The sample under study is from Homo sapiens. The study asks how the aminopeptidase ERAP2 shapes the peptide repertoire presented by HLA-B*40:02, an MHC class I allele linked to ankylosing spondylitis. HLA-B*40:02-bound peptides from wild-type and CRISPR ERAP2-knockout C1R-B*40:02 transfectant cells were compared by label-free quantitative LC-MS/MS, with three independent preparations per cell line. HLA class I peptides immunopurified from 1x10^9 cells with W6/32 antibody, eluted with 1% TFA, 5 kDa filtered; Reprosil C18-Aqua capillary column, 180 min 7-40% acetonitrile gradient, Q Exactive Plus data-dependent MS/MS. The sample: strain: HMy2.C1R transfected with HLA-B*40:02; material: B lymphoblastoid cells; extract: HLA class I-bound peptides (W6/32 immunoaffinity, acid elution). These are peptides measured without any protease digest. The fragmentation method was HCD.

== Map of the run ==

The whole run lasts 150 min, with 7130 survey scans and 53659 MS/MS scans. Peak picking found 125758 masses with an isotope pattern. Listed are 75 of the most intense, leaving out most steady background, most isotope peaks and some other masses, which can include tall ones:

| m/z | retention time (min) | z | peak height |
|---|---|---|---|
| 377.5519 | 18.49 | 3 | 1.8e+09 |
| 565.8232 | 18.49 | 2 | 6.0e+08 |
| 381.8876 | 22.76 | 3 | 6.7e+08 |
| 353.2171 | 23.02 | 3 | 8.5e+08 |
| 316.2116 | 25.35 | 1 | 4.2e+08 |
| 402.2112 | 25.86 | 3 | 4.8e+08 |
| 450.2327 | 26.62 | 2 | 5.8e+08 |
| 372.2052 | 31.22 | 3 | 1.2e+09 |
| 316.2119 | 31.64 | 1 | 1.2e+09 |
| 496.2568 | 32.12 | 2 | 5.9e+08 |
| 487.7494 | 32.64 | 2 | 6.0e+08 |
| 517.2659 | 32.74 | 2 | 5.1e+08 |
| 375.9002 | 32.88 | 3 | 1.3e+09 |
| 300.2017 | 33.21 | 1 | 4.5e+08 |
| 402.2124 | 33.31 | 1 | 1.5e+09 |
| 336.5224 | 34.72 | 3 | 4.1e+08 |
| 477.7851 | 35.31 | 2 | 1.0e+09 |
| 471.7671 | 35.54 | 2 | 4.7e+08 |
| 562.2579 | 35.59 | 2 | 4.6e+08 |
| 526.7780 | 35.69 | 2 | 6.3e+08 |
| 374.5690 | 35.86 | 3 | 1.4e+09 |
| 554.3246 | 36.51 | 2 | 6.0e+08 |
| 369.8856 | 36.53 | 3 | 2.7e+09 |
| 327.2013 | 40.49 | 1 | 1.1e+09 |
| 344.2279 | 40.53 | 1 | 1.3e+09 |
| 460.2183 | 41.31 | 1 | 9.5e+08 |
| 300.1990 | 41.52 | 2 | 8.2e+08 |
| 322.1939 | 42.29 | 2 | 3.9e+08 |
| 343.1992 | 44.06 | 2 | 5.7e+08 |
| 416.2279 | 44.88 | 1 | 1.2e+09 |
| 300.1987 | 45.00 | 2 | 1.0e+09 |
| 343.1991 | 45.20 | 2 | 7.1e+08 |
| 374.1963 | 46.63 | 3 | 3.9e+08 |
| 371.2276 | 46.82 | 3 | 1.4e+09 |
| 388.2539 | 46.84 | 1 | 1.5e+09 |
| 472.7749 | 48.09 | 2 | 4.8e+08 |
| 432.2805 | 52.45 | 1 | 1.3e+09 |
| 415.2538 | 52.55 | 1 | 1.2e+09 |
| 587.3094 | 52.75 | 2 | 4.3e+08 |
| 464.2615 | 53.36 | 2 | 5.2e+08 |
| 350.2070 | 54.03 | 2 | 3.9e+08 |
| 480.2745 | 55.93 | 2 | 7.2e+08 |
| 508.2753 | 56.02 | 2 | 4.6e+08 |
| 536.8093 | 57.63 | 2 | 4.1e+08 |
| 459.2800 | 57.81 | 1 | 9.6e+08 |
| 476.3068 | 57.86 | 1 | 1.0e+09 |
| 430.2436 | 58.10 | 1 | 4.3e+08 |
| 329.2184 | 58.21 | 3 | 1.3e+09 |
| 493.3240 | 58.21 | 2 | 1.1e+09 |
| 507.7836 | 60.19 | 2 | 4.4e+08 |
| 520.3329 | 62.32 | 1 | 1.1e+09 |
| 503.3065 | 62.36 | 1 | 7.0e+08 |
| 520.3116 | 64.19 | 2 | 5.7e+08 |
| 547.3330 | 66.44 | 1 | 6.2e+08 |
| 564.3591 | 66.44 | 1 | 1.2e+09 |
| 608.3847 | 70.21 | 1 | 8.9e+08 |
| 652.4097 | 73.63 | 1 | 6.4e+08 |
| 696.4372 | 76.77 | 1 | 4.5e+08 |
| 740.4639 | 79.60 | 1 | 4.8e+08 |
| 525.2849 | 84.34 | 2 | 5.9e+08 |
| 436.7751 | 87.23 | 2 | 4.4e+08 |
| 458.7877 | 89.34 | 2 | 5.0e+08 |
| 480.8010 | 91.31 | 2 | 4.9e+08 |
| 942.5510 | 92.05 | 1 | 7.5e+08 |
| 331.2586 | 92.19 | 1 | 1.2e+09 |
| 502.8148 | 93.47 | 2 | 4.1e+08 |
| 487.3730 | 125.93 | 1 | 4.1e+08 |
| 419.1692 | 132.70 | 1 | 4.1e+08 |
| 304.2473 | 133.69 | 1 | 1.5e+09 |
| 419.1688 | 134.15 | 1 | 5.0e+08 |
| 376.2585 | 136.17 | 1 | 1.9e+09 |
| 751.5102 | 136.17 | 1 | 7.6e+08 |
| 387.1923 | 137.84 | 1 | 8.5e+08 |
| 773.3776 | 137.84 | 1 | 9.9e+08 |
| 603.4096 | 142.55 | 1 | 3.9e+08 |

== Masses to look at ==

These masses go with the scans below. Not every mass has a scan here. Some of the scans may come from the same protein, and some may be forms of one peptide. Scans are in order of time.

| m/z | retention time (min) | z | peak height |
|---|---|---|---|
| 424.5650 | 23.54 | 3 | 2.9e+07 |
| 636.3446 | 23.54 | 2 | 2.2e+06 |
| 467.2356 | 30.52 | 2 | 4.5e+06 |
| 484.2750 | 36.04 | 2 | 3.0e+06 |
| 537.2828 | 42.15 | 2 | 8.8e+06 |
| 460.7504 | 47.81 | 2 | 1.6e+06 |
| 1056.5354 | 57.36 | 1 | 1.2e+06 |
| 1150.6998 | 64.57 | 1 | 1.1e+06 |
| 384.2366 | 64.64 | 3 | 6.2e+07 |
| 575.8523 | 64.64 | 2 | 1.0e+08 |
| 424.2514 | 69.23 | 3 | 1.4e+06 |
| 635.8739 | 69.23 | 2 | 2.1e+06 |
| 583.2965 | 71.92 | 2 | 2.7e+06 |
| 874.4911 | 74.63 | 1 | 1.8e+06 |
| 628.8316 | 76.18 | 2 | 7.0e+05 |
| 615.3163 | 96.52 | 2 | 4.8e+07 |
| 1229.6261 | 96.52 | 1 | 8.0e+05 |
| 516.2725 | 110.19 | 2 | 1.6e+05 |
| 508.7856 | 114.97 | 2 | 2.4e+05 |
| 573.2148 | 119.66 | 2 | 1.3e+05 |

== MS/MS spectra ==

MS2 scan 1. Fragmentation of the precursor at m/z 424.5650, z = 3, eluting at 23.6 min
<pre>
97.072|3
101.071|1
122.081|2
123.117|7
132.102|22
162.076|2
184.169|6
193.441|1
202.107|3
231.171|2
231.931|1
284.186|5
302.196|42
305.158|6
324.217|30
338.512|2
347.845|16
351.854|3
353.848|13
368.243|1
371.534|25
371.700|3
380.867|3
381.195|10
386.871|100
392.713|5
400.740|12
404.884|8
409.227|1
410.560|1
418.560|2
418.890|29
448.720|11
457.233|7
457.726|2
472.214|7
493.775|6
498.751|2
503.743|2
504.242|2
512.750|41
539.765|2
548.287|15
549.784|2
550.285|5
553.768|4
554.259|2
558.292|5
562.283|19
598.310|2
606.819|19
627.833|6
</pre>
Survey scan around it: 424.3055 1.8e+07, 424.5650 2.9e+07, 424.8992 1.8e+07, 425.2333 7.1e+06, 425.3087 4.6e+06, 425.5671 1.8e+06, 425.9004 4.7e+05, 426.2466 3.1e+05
Peak assignments: 101.07 [imm(Q)] | 132.10 [y(1)] | 231.17 [y(2)] | 392.71 [b(6)^2+] | 400.74 [y(6)^2+] | 418.56 [precursor-H2O^3+] | 418.89 [precursor-NH3^3+] | 448.72 [b(7)-NH3^2+] | 457.23 [b(7)^2+] | 472.21 [b(4)] | 493.78 [y(8)^2+] | 512.75 [b(8)-NH3^2+] | 549.78 [y(9)-NH3^2+] | 558.29 [y(9)^2+] | 562.28 [b(9)-NH3^2+]
Top hit: REGERREQVL
ID confidence: near certain, 99%

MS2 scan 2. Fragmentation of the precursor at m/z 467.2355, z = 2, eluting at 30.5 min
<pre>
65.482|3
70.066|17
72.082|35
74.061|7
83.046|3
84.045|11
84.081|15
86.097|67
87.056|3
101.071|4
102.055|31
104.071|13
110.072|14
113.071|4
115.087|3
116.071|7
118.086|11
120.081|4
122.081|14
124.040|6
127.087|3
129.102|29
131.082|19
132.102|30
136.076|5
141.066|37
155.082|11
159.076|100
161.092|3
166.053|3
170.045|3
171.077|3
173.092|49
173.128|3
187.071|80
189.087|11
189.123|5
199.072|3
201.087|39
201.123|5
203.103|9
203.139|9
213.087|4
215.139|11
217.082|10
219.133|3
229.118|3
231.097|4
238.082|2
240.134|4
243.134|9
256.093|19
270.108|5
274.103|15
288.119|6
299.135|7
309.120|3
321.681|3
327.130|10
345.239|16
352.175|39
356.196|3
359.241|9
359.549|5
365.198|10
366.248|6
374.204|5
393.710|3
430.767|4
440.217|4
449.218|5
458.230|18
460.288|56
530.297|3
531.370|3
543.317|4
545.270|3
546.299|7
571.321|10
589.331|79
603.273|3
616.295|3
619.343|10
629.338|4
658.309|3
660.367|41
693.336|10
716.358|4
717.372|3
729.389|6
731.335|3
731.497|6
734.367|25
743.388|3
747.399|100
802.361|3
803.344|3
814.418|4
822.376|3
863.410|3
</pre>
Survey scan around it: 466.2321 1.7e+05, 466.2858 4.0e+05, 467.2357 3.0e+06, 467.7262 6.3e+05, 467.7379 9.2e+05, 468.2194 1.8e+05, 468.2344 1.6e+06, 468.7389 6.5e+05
Peak assignments: 74.06 [imm(T)] | 84.05 [imm(E-H2O)] | 86.10 [imm(L/I)] | 102.06 [imm(E)] | 132.10 [y(1)] | 159.08 [a(2)] | 173.09 [internal AE-CO] | 187.07 [b(2)] | 189.09 [internal ES-CO] | 199.07 [internal ES-H2O] | 201.09 [internal AE] | 203.10 [internal ET-CO] | 203.14 [y(2)] | 213.09 [internal ET-H2O] | 217.08 [internal ES] | 231.10 [internal ET] | 256.09 [b(3)-H2O] | 270.11 [internal ESA-H2O] | 274.10 [b(3)] | 288.12 [internal ESA] | 321.68 [y(6)-H2O^2+] | 327.13 [b(4)-H2O] | 359.24 [y(3)] | 365.20 [y(7)-H2O^2+] | 374.20 [y(7)^2+] | 458.23 [precursor-H2O^2+] | 460.29 [y(4)] | 571.32 [y(5)-H2O] | 589.33 [y(5)] | 660.37 [y(6)] | 729.39 [y(7)-H2O] | 731.34 [b(7)] | 747.40 [y(7)] | 802.36 [b(8)]
Top hit: GESAETRAL
ID confidence: near certain, 99%

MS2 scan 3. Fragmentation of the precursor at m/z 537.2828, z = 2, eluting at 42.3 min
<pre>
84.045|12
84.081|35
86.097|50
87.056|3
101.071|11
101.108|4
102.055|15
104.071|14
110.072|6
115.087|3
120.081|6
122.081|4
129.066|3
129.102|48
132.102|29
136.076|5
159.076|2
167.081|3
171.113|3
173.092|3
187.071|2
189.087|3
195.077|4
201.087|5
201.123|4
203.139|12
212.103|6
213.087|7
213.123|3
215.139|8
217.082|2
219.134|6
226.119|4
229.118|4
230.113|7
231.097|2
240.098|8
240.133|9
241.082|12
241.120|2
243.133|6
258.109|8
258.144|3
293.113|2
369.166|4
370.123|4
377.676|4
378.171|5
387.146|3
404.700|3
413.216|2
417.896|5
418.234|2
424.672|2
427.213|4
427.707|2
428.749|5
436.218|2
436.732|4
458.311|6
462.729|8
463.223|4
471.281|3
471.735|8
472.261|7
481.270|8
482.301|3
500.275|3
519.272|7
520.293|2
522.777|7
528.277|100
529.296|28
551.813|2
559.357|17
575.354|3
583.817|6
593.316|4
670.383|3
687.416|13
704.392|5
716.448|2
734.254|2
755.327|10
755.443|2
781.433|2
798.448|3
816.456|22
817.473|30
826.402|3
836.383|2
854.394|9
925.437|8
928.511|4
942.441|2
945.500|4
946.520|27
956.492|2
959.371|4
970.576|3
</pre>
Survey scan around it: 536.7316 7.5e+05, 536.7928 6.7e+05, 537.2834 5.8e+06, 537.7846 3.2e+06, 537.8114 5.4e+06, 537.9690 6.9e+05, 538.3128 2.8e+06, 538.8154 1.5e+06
Peak assignments: 84.05 [imm(E-H2O)] | 86.10 [imm(L/I)] | 101.07 [a(1)] | 102.06 [imm(E)] | 132.10 [y(1)] | 171.11 [internal VA] | 203.14 [y(2)] | 230.11 [a(2)] | 240.10 [b(2)-H2O] | 241.08 [b(2)-NH3] | 258.11 [b(2)] | 370.12 [b(3)-NH3] | 377.68 [b(6)-H2O^2+] | 378.17 [b(6)-NH3^2+] | 427.21 [b(7)-H2O^2+] | 427.71 [b(7)-NH3^2+] | 436.22 [b(7)^2+] | 458.31 [y(4)] | 462.73 [b(8)-H2O^2+] | 463.22 [b(8)-NH3^2+] | 471.74 [b(8)^2+] | 528.28 [precursor-H2O^2+] | 559.36 [y(5)] | 670.38 [y(6)-NH3] | 687.42 [y(6)] | 755.33 [b(6)-NH3] | 798.45 [y(7)-H2O] | 816.46 [y(7)] | 854.39 [b(7)-NH3] | 925.44 [b(8)-NH3] | 945.50 [y(8)]
Top hit: QEEQTRVAL
ID confidence: near certain, 99%
Likely also present: KELERVTSL [z=2] - 219.13 [y(2)] | 258.14 [b(2)] | 500.28 [b(4)] | 575.35 [y(5)] | 704.39 [y(6)] | 755.44 [b(6)] | 817.47 [y(7)] | 946.52 [y(8)]

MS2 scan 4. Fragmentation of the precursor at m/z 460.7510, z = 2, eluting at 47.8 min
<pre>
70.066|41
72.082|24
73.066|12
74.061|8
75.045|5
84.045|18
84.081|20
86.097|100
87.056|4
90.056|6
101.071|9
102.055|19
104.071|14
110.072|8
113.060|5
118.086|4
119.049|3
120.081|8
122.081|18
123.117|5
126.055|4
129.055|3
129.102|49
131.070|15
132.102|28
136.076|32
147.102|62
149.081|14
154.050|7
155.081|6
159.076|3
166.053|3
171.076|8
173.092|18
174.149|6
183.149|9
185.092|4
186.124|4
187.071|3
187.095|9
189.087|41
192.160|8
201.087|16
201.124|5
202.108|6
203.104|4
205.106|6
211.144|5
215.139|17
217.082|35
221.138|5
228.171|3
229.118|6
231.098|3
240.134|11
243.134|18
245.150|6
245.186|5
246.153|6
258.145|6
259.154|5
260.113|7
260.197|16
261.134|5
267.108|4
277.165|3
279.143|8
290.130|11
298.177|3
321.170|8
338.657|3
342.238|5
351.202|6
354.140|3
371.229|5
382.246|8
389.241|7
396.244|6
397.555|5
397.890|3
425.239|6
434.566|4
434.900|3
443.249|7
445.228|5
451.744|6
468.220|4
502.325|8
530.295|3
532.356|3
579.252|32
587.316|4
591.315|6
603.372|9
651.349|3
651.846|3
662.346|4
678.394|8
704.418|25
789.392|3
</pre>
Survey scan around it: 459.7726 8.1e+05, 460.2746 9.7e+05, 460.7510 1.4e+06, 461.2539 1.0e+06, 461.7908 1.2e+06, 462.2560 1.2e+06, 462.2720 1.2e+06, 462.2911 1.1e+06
Peak assignments: 74.06 [imm(T)] | 84.05 [imm(E-H2O)] | 84.08 [imm(K-NH3)] | 86.10 [imm(L/I)] | 102.06 [imm(E)] | 132.10 [y(1)] | 189.09 [a(2)] | 217.08 [b(2)] | 260.20 [y(2)] | 371.23 [y(3)-H2O] | 389.24 [y(3)] | 445.23 [internal ETTL] | 451.74 [precursor-H2O^2+] | 502.33 [y(4)] | 603.37 [y(5)] | 704.42 [y(6)] | 789.39 [b(7)]
Top hit: SETTLEKL
ID confidence: very likely, 90%
Close rivals: TSETLEKL, long shot, 5%

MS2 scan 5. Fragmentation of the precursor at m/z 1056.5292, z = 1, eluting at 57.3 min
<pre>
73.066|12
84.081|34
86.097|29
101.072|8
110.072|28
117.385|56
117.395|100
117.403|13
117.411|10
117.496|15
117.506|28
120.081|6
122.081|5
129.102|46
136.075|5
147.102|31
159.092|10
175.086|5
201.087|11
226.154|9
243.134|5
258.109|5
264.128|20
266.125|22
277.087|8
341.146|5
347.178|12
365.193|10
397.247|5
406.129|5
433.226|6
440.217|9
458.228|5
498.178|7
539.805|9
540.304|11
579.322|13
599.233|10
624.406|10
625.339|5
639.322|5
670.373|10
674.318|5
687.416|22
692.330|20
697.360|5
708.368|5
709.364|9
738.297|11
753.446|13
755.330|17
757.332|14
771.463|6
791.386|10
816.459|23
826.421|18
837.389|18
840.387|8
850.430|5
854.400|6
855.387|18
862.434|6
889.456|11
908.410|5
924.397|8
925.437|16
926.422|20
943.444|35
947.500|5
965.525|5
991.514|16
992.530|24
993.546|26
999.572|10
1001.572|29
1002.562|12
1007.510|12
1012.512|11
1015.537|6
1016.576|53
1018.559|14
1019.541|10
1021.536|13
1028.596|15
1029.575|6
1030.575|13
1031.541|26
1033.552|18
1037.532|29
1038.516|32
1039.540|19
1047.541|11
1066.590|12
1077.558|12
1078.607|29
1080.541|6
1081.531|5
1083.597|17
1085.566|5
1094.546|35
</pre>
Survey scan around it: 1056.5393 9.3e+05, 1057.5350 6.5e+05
Peak assignments: 86.10 [imm(L/I)] | 101.07 [imm(Q)] | 498.18 [b(4)] | 599.23 [b(5)] | 687.42 [y(6)] | 738.30 [b(6)-NH3] | 755.33 [b(6)] | 816.46 [y(7)] | 854.40 [b(7)] | 908.41 [b(8)-NH3] | 925.44 [b(8)] | 1038.52 [precursor-H2O]
Top hit: (-17.03)-QEEQTRVAL
ID confidence: very likely, 90%

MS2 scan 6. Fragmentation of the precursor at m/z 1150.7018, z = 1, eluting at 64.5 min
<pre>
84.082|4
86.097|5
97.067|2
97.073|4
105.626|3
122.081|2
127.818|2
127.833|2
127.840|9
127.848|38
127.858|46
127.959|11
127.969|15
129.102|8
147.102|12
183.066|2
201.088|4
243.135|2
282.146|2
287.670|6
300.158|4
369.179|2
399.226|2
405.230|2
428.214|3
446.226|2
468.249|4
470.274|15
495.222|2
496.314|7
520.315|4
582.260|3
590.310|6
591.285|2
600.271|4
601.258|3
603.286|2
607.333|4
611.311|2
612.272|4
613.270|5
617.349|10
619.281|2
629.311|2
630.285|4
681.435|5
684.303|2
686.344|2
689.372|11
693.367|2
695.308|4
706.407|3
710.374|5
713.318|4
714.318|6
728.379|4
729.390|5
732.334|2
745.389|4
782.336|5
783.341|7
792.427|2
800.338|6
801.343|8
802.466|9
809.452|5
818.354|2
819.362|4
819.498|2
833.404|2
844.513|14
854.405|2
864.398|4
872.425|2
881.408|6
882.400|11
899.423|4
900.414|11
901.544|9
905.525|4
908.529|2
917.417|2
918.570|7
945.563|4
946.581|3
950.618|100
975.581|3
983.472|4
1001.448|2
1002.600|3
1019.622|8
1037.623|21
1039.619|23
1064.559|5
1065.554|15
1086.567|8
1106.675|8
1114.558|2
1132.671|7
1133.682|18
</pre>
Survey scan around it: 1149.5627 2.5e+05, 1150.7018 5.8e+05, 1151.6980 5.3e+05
Peak assignments: 86.10 [imm(L/I)] | 201.09 [b(2)] | 470.27 [b(4)] | 590.31 [b(5)-NH3] | 607.33 [b(5)] | 681.44 [y(6)] | 689.37 [b(6)-NH3] | 706.41 [b(6)] | 802.47 [b(7)-NH3] | 819.50 [b(7)] | 901.54 [b(8)-NH3] | 918.57 [b(8)] | 950.62 [y(8)] | 1019.62 [b(9)] | 1132.67 [precursor-H2O] | 1133.68 [precursor-NH3]
Top hit: AEIRHVLVTL
ID confidence: very likely, 90%

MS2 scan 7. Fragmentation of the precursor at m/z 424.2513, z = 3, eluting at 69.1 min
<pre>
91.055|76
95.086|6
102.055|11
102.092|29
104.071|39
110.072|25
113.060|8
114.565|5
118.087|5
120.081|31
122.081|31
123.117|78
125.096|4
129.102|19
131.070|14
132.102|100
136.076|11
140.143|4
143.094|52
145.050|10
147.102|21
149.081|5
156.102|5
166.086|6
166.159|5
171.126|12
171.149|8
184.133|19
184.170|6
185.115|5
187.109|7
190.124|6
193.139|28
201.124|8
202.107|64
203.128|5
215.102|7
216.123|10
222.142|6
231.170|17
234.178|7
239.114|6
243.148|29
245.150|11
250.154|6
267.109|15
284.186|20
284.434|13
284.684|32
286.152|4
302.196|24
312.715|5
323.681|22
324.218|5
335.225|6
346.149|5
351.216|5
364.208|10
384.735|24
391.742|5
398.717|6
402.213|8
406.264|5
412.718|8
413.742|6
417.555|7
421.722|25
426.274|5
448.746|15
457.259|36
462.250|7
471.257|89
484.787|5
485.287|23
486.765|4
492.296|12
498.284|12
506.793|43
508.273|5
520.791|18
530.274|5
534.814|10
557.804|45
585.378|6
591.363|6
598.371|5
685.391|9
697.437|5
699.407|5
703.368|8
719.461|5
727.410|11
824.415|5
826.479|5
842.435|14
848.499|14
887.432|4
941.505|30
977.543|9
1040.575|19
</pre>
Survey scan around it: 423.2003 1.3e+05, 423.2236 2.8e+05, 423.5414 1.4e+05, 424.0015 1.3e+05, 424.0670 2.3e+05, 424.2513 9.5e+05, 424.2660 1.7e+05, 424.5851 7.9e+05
Peak assignments: 102.06 [imm(E)] | 132.10 [y(1)] | 231.17 [y(2)] | 243.15 [b(4)^2+] | 286.15 [b(2)] | 364.21 [b(6)^2+] | 412.72 [b(7)-H2O^2+] | 421.72 [b(7)^2+] | 462.25 [b(8)-H2O^2+] | 471.26 [b(8)^2+] | 484.79 [y(9)-NH3^2+] | 485.29 [b(4)] | 520.79 [b(9)^2+] | 598.37 [b(5)] | 727.41 [b(6)] | 842.44 [b(7)] | 941.51 [b(8)] | 1040.58 [b(9)]
Top hit: REKALEDVVVL
ID confidence: near certain, 99%

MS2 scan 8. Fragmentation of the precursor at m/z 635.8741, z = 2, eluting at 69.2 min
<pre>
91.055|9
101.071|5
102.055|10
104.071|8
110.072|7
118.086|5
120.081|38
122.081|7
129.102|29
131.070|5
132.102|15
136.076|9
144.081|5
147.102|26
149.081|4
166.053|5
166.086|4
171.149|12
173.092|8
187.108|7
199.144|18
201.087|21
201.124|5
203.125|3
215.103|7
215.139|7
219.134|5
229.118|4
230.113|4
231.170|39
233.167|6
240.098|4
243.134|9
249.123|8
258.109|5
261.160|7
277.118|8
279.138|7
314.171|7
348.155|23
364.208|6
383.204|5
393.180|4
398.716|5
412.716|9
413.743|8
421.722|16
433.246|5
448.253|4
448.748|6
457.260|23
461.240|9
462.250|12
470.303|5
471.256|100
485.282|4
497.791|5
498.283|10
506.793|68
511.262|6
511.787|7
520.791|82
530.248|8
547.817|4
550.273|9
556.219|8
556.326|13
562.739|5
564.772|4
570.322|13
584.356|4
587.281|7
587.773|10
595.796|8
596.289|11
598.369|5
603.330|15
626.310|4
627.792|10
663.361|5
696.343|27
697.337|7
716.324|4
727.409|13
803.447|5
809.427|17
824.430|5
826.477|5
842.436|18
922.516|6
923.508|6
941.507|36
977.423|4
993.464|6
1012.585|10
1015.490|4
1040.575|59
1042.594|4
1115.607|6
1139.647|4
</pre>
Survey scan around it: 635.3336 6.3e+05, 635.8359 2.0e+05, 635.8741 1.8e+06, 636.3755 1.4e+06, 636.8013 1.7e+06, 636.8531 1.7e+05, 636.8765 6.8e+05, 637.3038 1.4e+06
Same neutral mass as scan 7, in a different charge state and at about the same time. Shared peaks include scan 7's b(7), b(7)^2+, b(8), b(8)^2+, b(9), b(9)^2+, y(1) and y(2).
Peak assignments: 102.06 [imm(E)] | 132.10 [y(1)] | 231.17 [y(2)] | 314.17 [internal ALE] | 364.21 [b(6)^2+] | 412.72 [b(7)-H2O^2+] | 421.72 [b(7)^2+] | 462.25 [b(8)-H2O^2+] | 471.26 [b(8)^2+] | 485.28 [b(4)] | 511.79 [b(9)-H2O^2+] | 520.79 [b(9)^2+] | 570.32 [b(10)^2+] | 598.37 [b(5)] | 727.41 [b(6)] | 824.43 [b(7)-H2O] | 842.44 [b(7)] | 941.51 [b(8)] | 1012.59 [a(9)] | 1040.58 [b(9)] | 1139.65 [b(10)]
Top hit: REKALEDVVVL
ID confidence: near certain, 99%

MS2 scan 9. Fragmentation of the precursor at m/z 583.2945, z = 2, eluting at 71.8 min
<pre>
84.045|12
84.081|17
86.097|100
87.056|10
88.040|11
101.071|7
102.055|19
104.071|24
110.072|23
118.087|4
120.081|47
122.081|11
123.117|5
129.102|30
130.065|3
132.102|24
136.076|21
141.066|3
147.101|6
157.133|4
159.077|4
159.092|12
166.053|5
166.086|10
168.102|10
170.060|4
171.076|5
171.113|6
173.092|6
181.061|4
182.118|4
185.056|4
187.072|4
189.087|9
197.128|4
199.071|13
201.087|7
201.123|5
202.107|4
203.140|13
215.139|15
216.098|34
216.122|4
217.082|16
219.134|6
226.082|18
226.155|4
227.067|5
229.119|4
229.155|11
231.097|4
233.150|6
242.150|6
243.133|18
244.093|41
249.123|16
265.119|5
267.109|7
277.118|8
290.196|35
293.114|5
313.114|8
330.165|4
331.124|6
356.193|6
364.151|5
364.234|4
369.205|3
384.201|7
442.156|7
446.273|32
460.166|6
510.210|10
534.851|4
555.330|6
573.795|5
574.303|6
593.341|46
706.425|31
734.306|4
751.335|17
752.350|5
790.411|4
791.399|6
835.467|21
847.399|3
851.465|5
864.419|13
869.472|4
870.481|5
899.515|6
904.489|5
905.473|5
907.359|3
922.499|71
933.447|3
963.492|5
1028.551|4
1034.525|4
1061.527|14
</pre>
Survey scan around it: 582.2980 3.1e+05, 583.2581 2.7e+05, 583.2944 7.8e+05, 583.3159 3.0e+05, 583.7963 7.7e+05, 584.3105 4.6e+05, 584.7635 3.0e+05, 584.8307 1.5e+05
Peak assignments: 84.05 [imm(E-H2O)] | 86.10 [imm(L/I)] | 87.06 [a(1)] | 102.06 [imm(E)] | 120.08 [imm(F)] | 132.10 [y(1)] | 189.09 [internal ES-CO] | 199.07 [internal ES-H2O] | 215.14 [y(2)-H2O] | 216.10 [a(2)] | 217.08 [internal ES] | 226.08 [b(2)-H2O] | 227.07 [b(2)-NH3] | 233.15 [y(2)] | 243.13 [internal EL] | 244.09 [b(2)] | 313.11 [b(3)-H2O] | 330.17 [internal SEL] | 331.12 [b(3)] | 442.16 [b(4)-H2O] | 446.27 [y(4)] | 460.17 [b(4)] | 593.34 [y(5)] | 706.43 [y(6)] | 835.47 [y(7)] | 904.49 [y(8)-H2O] | 905.47 [y(8)-NH3] | 922.50 [y(8)] | 933.45 [b(8)] | 1034.53 [y(9)-NH3]
Top hit: NESELFGRTI
ID confidence: near certain, 99%

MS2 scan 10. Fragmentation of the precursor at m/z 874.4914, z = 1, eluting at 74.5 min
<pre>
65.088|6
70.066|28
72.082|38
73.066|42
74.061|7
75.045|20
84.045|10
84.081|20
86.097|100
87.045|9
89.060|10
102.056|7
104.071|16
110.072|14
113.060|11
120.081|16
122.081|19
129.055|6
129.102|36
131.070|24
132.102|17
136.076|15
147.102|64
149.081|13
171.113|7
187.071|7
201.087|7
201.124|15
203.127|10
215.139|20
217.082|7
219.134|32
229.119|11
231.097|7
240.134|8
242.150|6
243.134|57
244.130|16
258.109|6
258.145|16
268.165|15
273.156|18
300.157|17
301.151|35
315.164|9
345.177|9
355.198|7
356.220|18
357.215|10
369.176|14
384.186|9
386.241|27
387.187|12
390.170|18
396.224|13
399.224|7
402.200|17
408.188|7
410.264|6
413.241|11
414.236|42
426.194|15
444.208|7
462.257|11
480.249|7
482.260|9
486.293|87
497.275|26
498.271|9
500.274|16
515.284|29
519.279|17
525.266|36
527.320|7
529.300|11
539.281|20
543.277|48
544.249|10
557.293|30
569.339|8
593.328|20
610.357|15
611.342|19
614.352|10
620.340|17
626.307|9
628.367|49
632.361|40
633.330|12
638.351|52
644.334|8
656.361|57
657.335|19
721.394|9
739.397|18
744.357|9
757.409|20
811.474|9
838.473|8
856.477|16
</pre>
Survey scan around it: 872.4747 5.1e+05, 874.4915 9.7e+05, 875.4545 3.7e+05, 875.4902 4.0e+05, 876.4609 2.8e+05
Peak assignments: 72.08 [imm(V)] | 74.06 [imm(T)] | 84.05 [imm(E-H2O)] | 86.10 [imm(L/I)] | 102.06 [imm(E)] | 201.12 [y(2)-H2O] | 215.14 [a(2)] | 219.13 [y(2)] | 240.13 [internal LGS-H2O] | 243.13 [b(2)] | 244.13 [internal SGV] | 258.15 [internal LGS] | 300.16 [internal ELG] | 301.15 [internal GSGV] | 315.16 [internal LGSG] | 345.18 [internal SGVT] | 356.22 [b(3)] | 357.22 [y(4)-H2O] | 387.19 [internal ELGS] | 413.24 [b(4)] | 462.26 [y(5)] | 482.26 [b(5)-H2O] | 500.27 [b(5)] | 519.28 [y(6)] | 529.30 [a(6)] | 539.28 [b(6)-H2O] | 557.29 [b(6)] | 614.35 [y(7)-H2O] | 628.37 [a(7)] | 632.36 [y(7)] | 638.35 [b(7)-H2O] | 656.36 [b(7)] | 739.40 [b(8)-H2O] | 757.41 [b(8)] | 856.48 [precursor-H2O]
Top hit: LELGSGVTV
ID confidence: near certain, 99%
Likely also present: LEM(+15.99)PGISL [z=1] - 132.10 [y(1)] | 390.17 [b(3)] | 486.29 [y(5)] | 633.33 [y(6)] | 744.36 [b(7)]

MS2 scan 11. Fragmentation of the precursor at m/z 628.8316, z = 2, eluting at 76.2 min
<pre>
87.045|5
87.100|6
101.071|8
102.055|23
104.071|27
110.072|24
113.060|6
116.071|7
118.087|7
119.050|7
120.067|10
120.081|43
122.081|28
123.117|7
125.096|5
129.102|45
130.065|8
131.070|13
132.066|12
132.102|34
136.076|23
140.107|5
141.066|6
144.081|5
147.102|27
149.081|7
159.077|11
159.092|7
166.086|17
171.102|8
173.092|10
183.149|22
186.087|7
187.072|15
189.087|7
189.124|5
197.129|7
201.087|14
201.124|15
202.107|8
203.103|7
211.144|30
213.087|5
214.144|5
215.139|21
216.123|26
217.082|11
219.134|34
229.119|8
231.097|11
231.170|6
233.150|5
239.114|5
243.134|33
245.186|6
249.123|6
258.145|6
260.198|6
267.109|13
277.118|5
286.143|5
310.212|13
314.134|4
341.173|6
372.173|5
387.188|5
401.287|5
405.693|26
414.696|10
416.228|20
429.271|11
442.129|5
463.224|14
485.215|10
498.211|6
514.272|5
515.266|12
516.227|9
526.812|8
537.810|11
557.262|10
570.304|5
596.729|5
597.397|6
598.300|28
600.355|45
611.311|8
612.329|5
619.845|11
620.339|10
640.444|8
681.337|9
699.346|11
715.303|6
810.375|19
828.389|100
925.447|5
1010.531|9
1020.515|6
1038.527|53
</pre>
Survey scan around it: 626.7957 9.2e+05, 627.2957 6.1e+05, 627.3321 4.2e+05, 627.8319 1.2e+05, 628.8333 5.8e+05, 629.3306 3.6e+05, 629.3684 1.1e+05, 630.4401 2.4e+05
Peak assignments: 102.06 [y(1)-H2O] | 110.07 [imm(H)] | 120.07 [y(1)] | 120.08 [imm(F)] | 201.12 [y(2)-H2O] | 219.13 [y(2)] | 239.11 [a(2)] | 267.11 [b(2)] | 310.21 [internal PLV] | 341.17 [b(6)-H2O^2+] | 405.69 [b(7)-H2O^2+] | 414.70 [b(7)^2+] | 429.27 [y(4)] | 463.22 [b(8)^2+] | 485.22 [b(4)] | 570.30 [a(5)] | 598.30 [b(5)] | 681.34 [b(6)-H2O] | 699.35 [b(6)] | 810.38 [b(7)-H2O] | 828.39 [b(7)] | 925.45 [b(8)] | 1010.53 [a(9)] | 1020.52 [b(9)-H2O] | 1038.53 [b(9)]
Top hit: HEFAITEPLVT
ID confidence: near certain, 99%

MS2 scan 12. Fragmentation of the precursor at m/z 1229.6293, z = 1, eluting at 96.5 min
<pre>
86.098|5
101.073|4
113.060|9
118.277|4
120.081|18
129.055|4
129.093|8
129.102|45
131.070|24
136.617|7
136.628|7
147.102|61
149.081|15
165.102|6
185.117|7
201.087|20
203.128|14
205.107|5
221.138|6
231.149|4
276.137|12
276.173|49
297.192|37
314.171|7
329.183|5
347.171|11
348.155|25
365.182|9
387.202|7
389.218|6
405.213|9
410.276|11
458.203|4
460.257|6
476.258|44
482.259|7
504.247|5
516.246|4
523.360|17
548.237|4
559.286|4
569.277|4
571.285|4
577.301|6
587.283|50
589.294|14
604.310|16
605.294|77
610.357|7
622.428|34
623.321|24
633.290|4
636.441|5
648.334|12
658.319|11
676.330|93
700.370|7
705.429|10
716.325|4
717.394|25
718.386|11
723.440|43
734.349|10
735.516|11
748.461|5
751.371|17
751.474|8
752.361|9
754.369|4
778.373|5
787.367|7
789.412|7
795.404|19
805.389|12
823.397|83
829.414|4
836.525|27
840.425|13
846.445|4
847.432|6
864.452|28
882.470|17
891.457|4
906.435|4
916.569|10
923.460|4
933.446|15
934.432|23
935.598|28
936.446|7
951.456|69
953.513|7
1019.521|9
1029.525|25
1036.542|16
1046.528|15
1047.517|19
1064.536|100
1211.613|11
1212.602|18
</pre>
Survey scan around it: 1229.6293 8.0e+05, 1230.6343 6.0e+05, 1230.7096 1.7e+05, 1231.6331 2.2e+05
Peak assignments: 86.10 [imm(L/I)] | 120.08 [imm(F)] | 201.09 [b(2)] | 276.17 [internal FK] | 329.18 [internal KEA] | 347.17 [internal AFQ] | 348.16 [b(3)] | 387.20 [internal EFK-H2O] | 389.22 [y(3)-H2O] | 405.21 [internal EFK] | 460.26 [internal AFQL] | 577.30 [a(5)] | 587.28 [b(5)-H2O] | 605.29 [b(5)] | 648.33 [a(6)] | 658.32 [b(6)-H2O] | 676.33 [b(6)] | 754.37 [y(6)] | 795.40 [a(7)] | 805.39 [b(7)-H2O] | 823.40 [b(7)] | 864.45 [y(7)-H2O] | 882.47 [y(7)] | 923.46 [a(8)] | 933.45 [b(8)-H2O] | 934.43 [b(8)-NH3] | 951.46 [b(8)] | 1029.53 [y(8)] | 1036.54 [a(9)] | 1046.53 [b(9)-H2O] | 1047.52 [b(9)-NH3] | 1064.54 [b(9)] | 1211.61 [precursor-H2O] | 1212.60 [precursor-NH3]
Top hit: AEFKEAFQLF
ID confidence: very likely, 90%

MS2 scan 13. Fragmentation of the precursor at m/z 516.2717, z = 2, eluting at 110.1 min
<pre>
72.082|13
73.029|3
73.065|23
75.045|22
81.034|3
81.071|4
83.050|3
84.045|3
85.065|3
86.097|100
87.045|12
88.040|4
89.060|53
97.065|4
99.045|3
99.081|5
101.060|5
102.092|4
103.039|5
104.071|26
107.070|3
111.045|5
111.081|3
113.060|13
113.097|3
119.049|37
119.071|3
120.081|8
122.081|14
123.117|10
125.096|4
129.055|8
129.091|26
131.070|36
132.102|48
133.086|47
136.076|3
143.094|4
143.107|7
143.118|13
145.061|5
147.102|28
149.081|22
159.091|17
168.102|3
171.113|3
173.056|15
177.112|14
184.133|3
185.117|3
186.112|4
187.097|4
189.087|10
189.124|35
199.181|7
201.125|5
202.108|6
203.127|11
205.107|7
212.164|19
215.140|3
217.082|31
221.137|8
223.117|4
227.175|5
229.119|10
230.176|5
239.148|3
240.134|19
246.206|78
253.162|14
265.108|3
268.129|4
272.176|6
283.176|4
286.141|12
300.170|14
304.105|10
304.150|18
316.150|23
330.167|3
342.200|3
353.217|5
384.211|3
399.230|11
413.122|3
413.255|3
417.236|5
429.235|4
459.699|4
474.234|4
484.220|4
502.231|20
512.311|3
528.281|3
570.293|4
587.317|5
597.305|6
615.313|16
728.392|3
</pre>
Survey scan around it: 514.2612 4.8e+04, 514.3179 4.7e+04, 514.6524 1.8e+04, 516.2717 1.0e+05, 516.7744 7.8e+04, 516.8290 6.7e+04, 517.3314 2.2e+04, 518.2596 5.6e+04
Peak assignments: 72.08 [imm(V)] | 84.05 [imm(E-H2O)] | 86.10 [imm(L/I)] | 88.04 [imm(D)] | 132.10 [y(1)] | 159.09 [imm(W)] | 171.11 [y(2)-H2O] | 189.09 [a(2)] | 189.12 [y(2)] | 217.08 [b(2)] | 286.14 [y(3)-H2O] | 304.15 [y(3)] | 316.15 [b(3)] | 342.20 [internal LID] | 413.26 [internal WLI] | 417.24 [y(4)] | 474.23 [a(4)] | 484.22 [b(4)-H2O] | 502.23 [b(4)] | 512.31 [y(5)-H2O] | 528.28 [internal EVWL] | 587.32 [a(5)] | 597.31 [b(5)-H2O] | 615.31 [b(5)] | 728.39 [b(6)]
Top hit: SEVWLIDGL
ID confidence: very likely, 90%

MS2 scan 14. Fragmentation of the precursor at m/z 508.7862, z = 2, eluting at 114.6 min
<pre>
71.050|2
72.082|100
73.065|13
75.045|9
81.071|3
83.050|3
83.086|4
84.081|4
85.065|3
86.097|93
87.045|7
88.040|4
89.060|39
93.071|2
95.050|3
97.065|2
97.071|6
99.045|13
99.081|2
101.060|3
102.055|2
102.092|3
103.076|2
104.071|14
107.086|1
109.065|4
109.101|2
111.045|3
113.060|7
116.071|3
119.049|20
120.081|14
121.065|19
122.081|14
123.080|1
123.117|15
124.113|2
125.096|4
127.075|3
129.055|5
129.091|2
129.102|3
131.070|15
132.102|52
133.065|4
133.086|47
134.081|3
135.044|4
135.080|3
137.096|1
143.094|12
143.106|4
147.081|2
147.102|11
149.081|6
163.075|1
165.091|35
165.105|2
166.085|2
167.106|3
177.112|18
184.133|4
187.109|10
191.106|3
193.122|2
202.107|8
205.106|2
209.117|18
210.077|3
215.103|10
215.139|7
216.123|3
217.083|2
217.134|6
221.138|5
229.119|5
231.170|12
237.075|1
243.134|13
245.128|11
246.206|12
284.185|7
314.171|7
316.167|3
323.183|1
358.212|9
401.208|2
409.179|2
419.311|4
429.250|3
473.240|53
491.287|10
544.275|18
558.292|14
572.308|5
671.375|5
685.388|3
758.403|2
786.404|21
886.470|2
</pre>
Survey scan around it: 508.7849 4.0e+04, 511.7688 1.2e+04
Peak assignments: 72.08 [imm(V)] | 86.10 [imm(L/I)] | 88.04 [imm(D)] | 102.06 [imm(E)] | 120.08 [imm(F)] | 132.10 [y(1)] | 215.14 [a(2)] | 231.17 [y(2)] | 243.13 [b(2)] | 314.17 [b(3)] | 316.17 [internal APF] | 358.21 [internal PFL] | 429.25 [internal APFL] | 473.24 [internal PFLD] | 558.29 [b(5)] | 572.31 [internal PFLDV] | 671.38 [b(6)] | 685.39 [y(6)-H2O] | 758.40 [a(7)] | 786.40 [b(7)]
Top hit: LEAPFLDVL
ID confidence: near certain, 99%

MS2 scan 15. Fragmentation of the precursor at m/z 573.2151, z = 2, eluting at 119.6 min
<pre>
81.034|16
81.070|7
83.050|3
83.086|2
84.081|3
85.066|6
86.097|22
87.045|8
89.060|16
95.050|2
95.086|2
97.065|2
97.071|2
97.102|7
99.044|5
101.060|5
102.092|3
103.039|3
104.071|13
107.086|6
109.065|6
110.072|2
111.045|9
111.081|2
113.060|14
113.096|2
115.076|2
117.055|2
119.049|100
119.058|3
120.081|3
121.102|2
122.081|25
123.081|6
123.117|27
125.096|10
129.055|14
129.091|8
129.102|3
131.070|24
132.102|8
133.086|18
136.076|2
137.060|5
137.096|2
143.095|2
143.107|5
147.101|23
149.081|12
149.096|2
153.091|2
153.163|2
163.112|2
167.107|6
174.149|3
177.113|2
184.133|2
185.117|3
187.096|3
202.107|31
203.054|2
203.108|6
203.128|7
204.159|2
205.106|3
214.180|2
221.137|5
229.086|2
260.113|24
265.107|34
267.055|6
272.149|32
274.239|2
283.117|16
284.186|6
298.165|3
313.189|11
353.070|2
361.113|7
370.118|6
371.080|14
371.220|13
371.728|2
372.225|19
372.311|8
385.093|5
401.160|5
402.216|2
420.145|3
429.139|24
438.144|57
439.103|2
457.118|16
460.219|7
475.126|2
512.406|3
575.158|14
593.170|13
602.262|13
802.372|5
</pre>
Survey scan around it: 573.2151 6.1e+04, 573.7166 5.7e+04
Peak assignments: nothing assigned
Top hit: no peptide assigned

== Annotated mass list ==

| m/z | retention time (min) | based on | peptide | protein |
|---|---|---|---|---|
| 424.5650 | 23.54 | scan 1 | REGERREQVL | CEP55 |
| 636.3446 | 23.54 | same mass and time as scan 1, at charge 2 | REGERREQVL | CEP55 |
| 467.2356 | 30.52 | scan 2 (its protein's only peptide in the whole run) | GESAETRAL | TBCD (rests on one peptide) |
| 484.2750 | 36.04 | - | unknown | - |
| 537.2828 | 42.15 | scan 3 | QEEQTRVAL | CEP55 |
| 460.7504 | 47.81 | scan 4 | SETTLEKL | CEP55 |
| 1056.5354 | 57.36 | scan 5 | (-17.03)-QEEQTRVAL | CEP55 |
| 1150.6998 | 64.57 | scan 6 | AEIRHVLVTL | MYL6 |
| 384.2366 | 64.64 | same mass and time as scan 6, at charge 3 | AEIRHVLVTL | MYL6 |
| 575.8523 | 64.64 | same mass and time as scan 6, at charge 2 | AEIRHVLVTL | MYL6 |
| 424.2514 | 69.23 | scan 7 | REKALEDVVVL | DENND1C |
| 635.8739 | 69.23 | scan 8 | REKALEDVVVL | DENND1C |
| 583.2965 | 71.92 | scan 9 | NESELFGRTI | PPIE |
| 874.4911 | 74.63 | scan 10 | LELGSGVTV | DENND1C |
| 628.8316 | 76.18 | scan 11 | HEFAITEPLVT | CEP55 |
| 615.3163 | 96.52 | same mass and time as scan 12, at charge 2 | AEFKEAFQLF | MYL6 |
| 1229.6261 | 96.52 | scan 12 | AEFKEAFQLF | MYL6 |
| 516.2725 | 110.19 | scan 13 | SEVWLIDGL | PREPL |
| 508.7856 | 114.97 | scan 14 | LEAPFLDVL | PREPL |
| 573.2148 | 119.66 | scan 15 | unknown | - |

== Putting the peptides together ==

- Scans 1, 3, 4, 5 and 11: 4 peptides of Centrosomal protein of 55 kDa (CEP55, Q53EZ4). These scans cover residues 23-30, 109-118, 343-351 and 401-411 of its 464 residues.
- Scans 6 and 12: 2 peptides of Myosin light polypeptide 6 (MYL6, P60660). These scans cover residues 10-19 and 107-116 of its 151 residues.
- Scans 7, 8 and 10: 2 peptides of DENN domain-containing protein 1C (DENND1C, Q8IV53). These scans cover residues 147-155 and 278-288 of its 801 residues.
- Scans 13 and 14: 2 peptides of Prolyl endopeptidase-like (PREPL, Q4J6C6). These scans cover residues 275-283 and 581-589 of its 727 residues.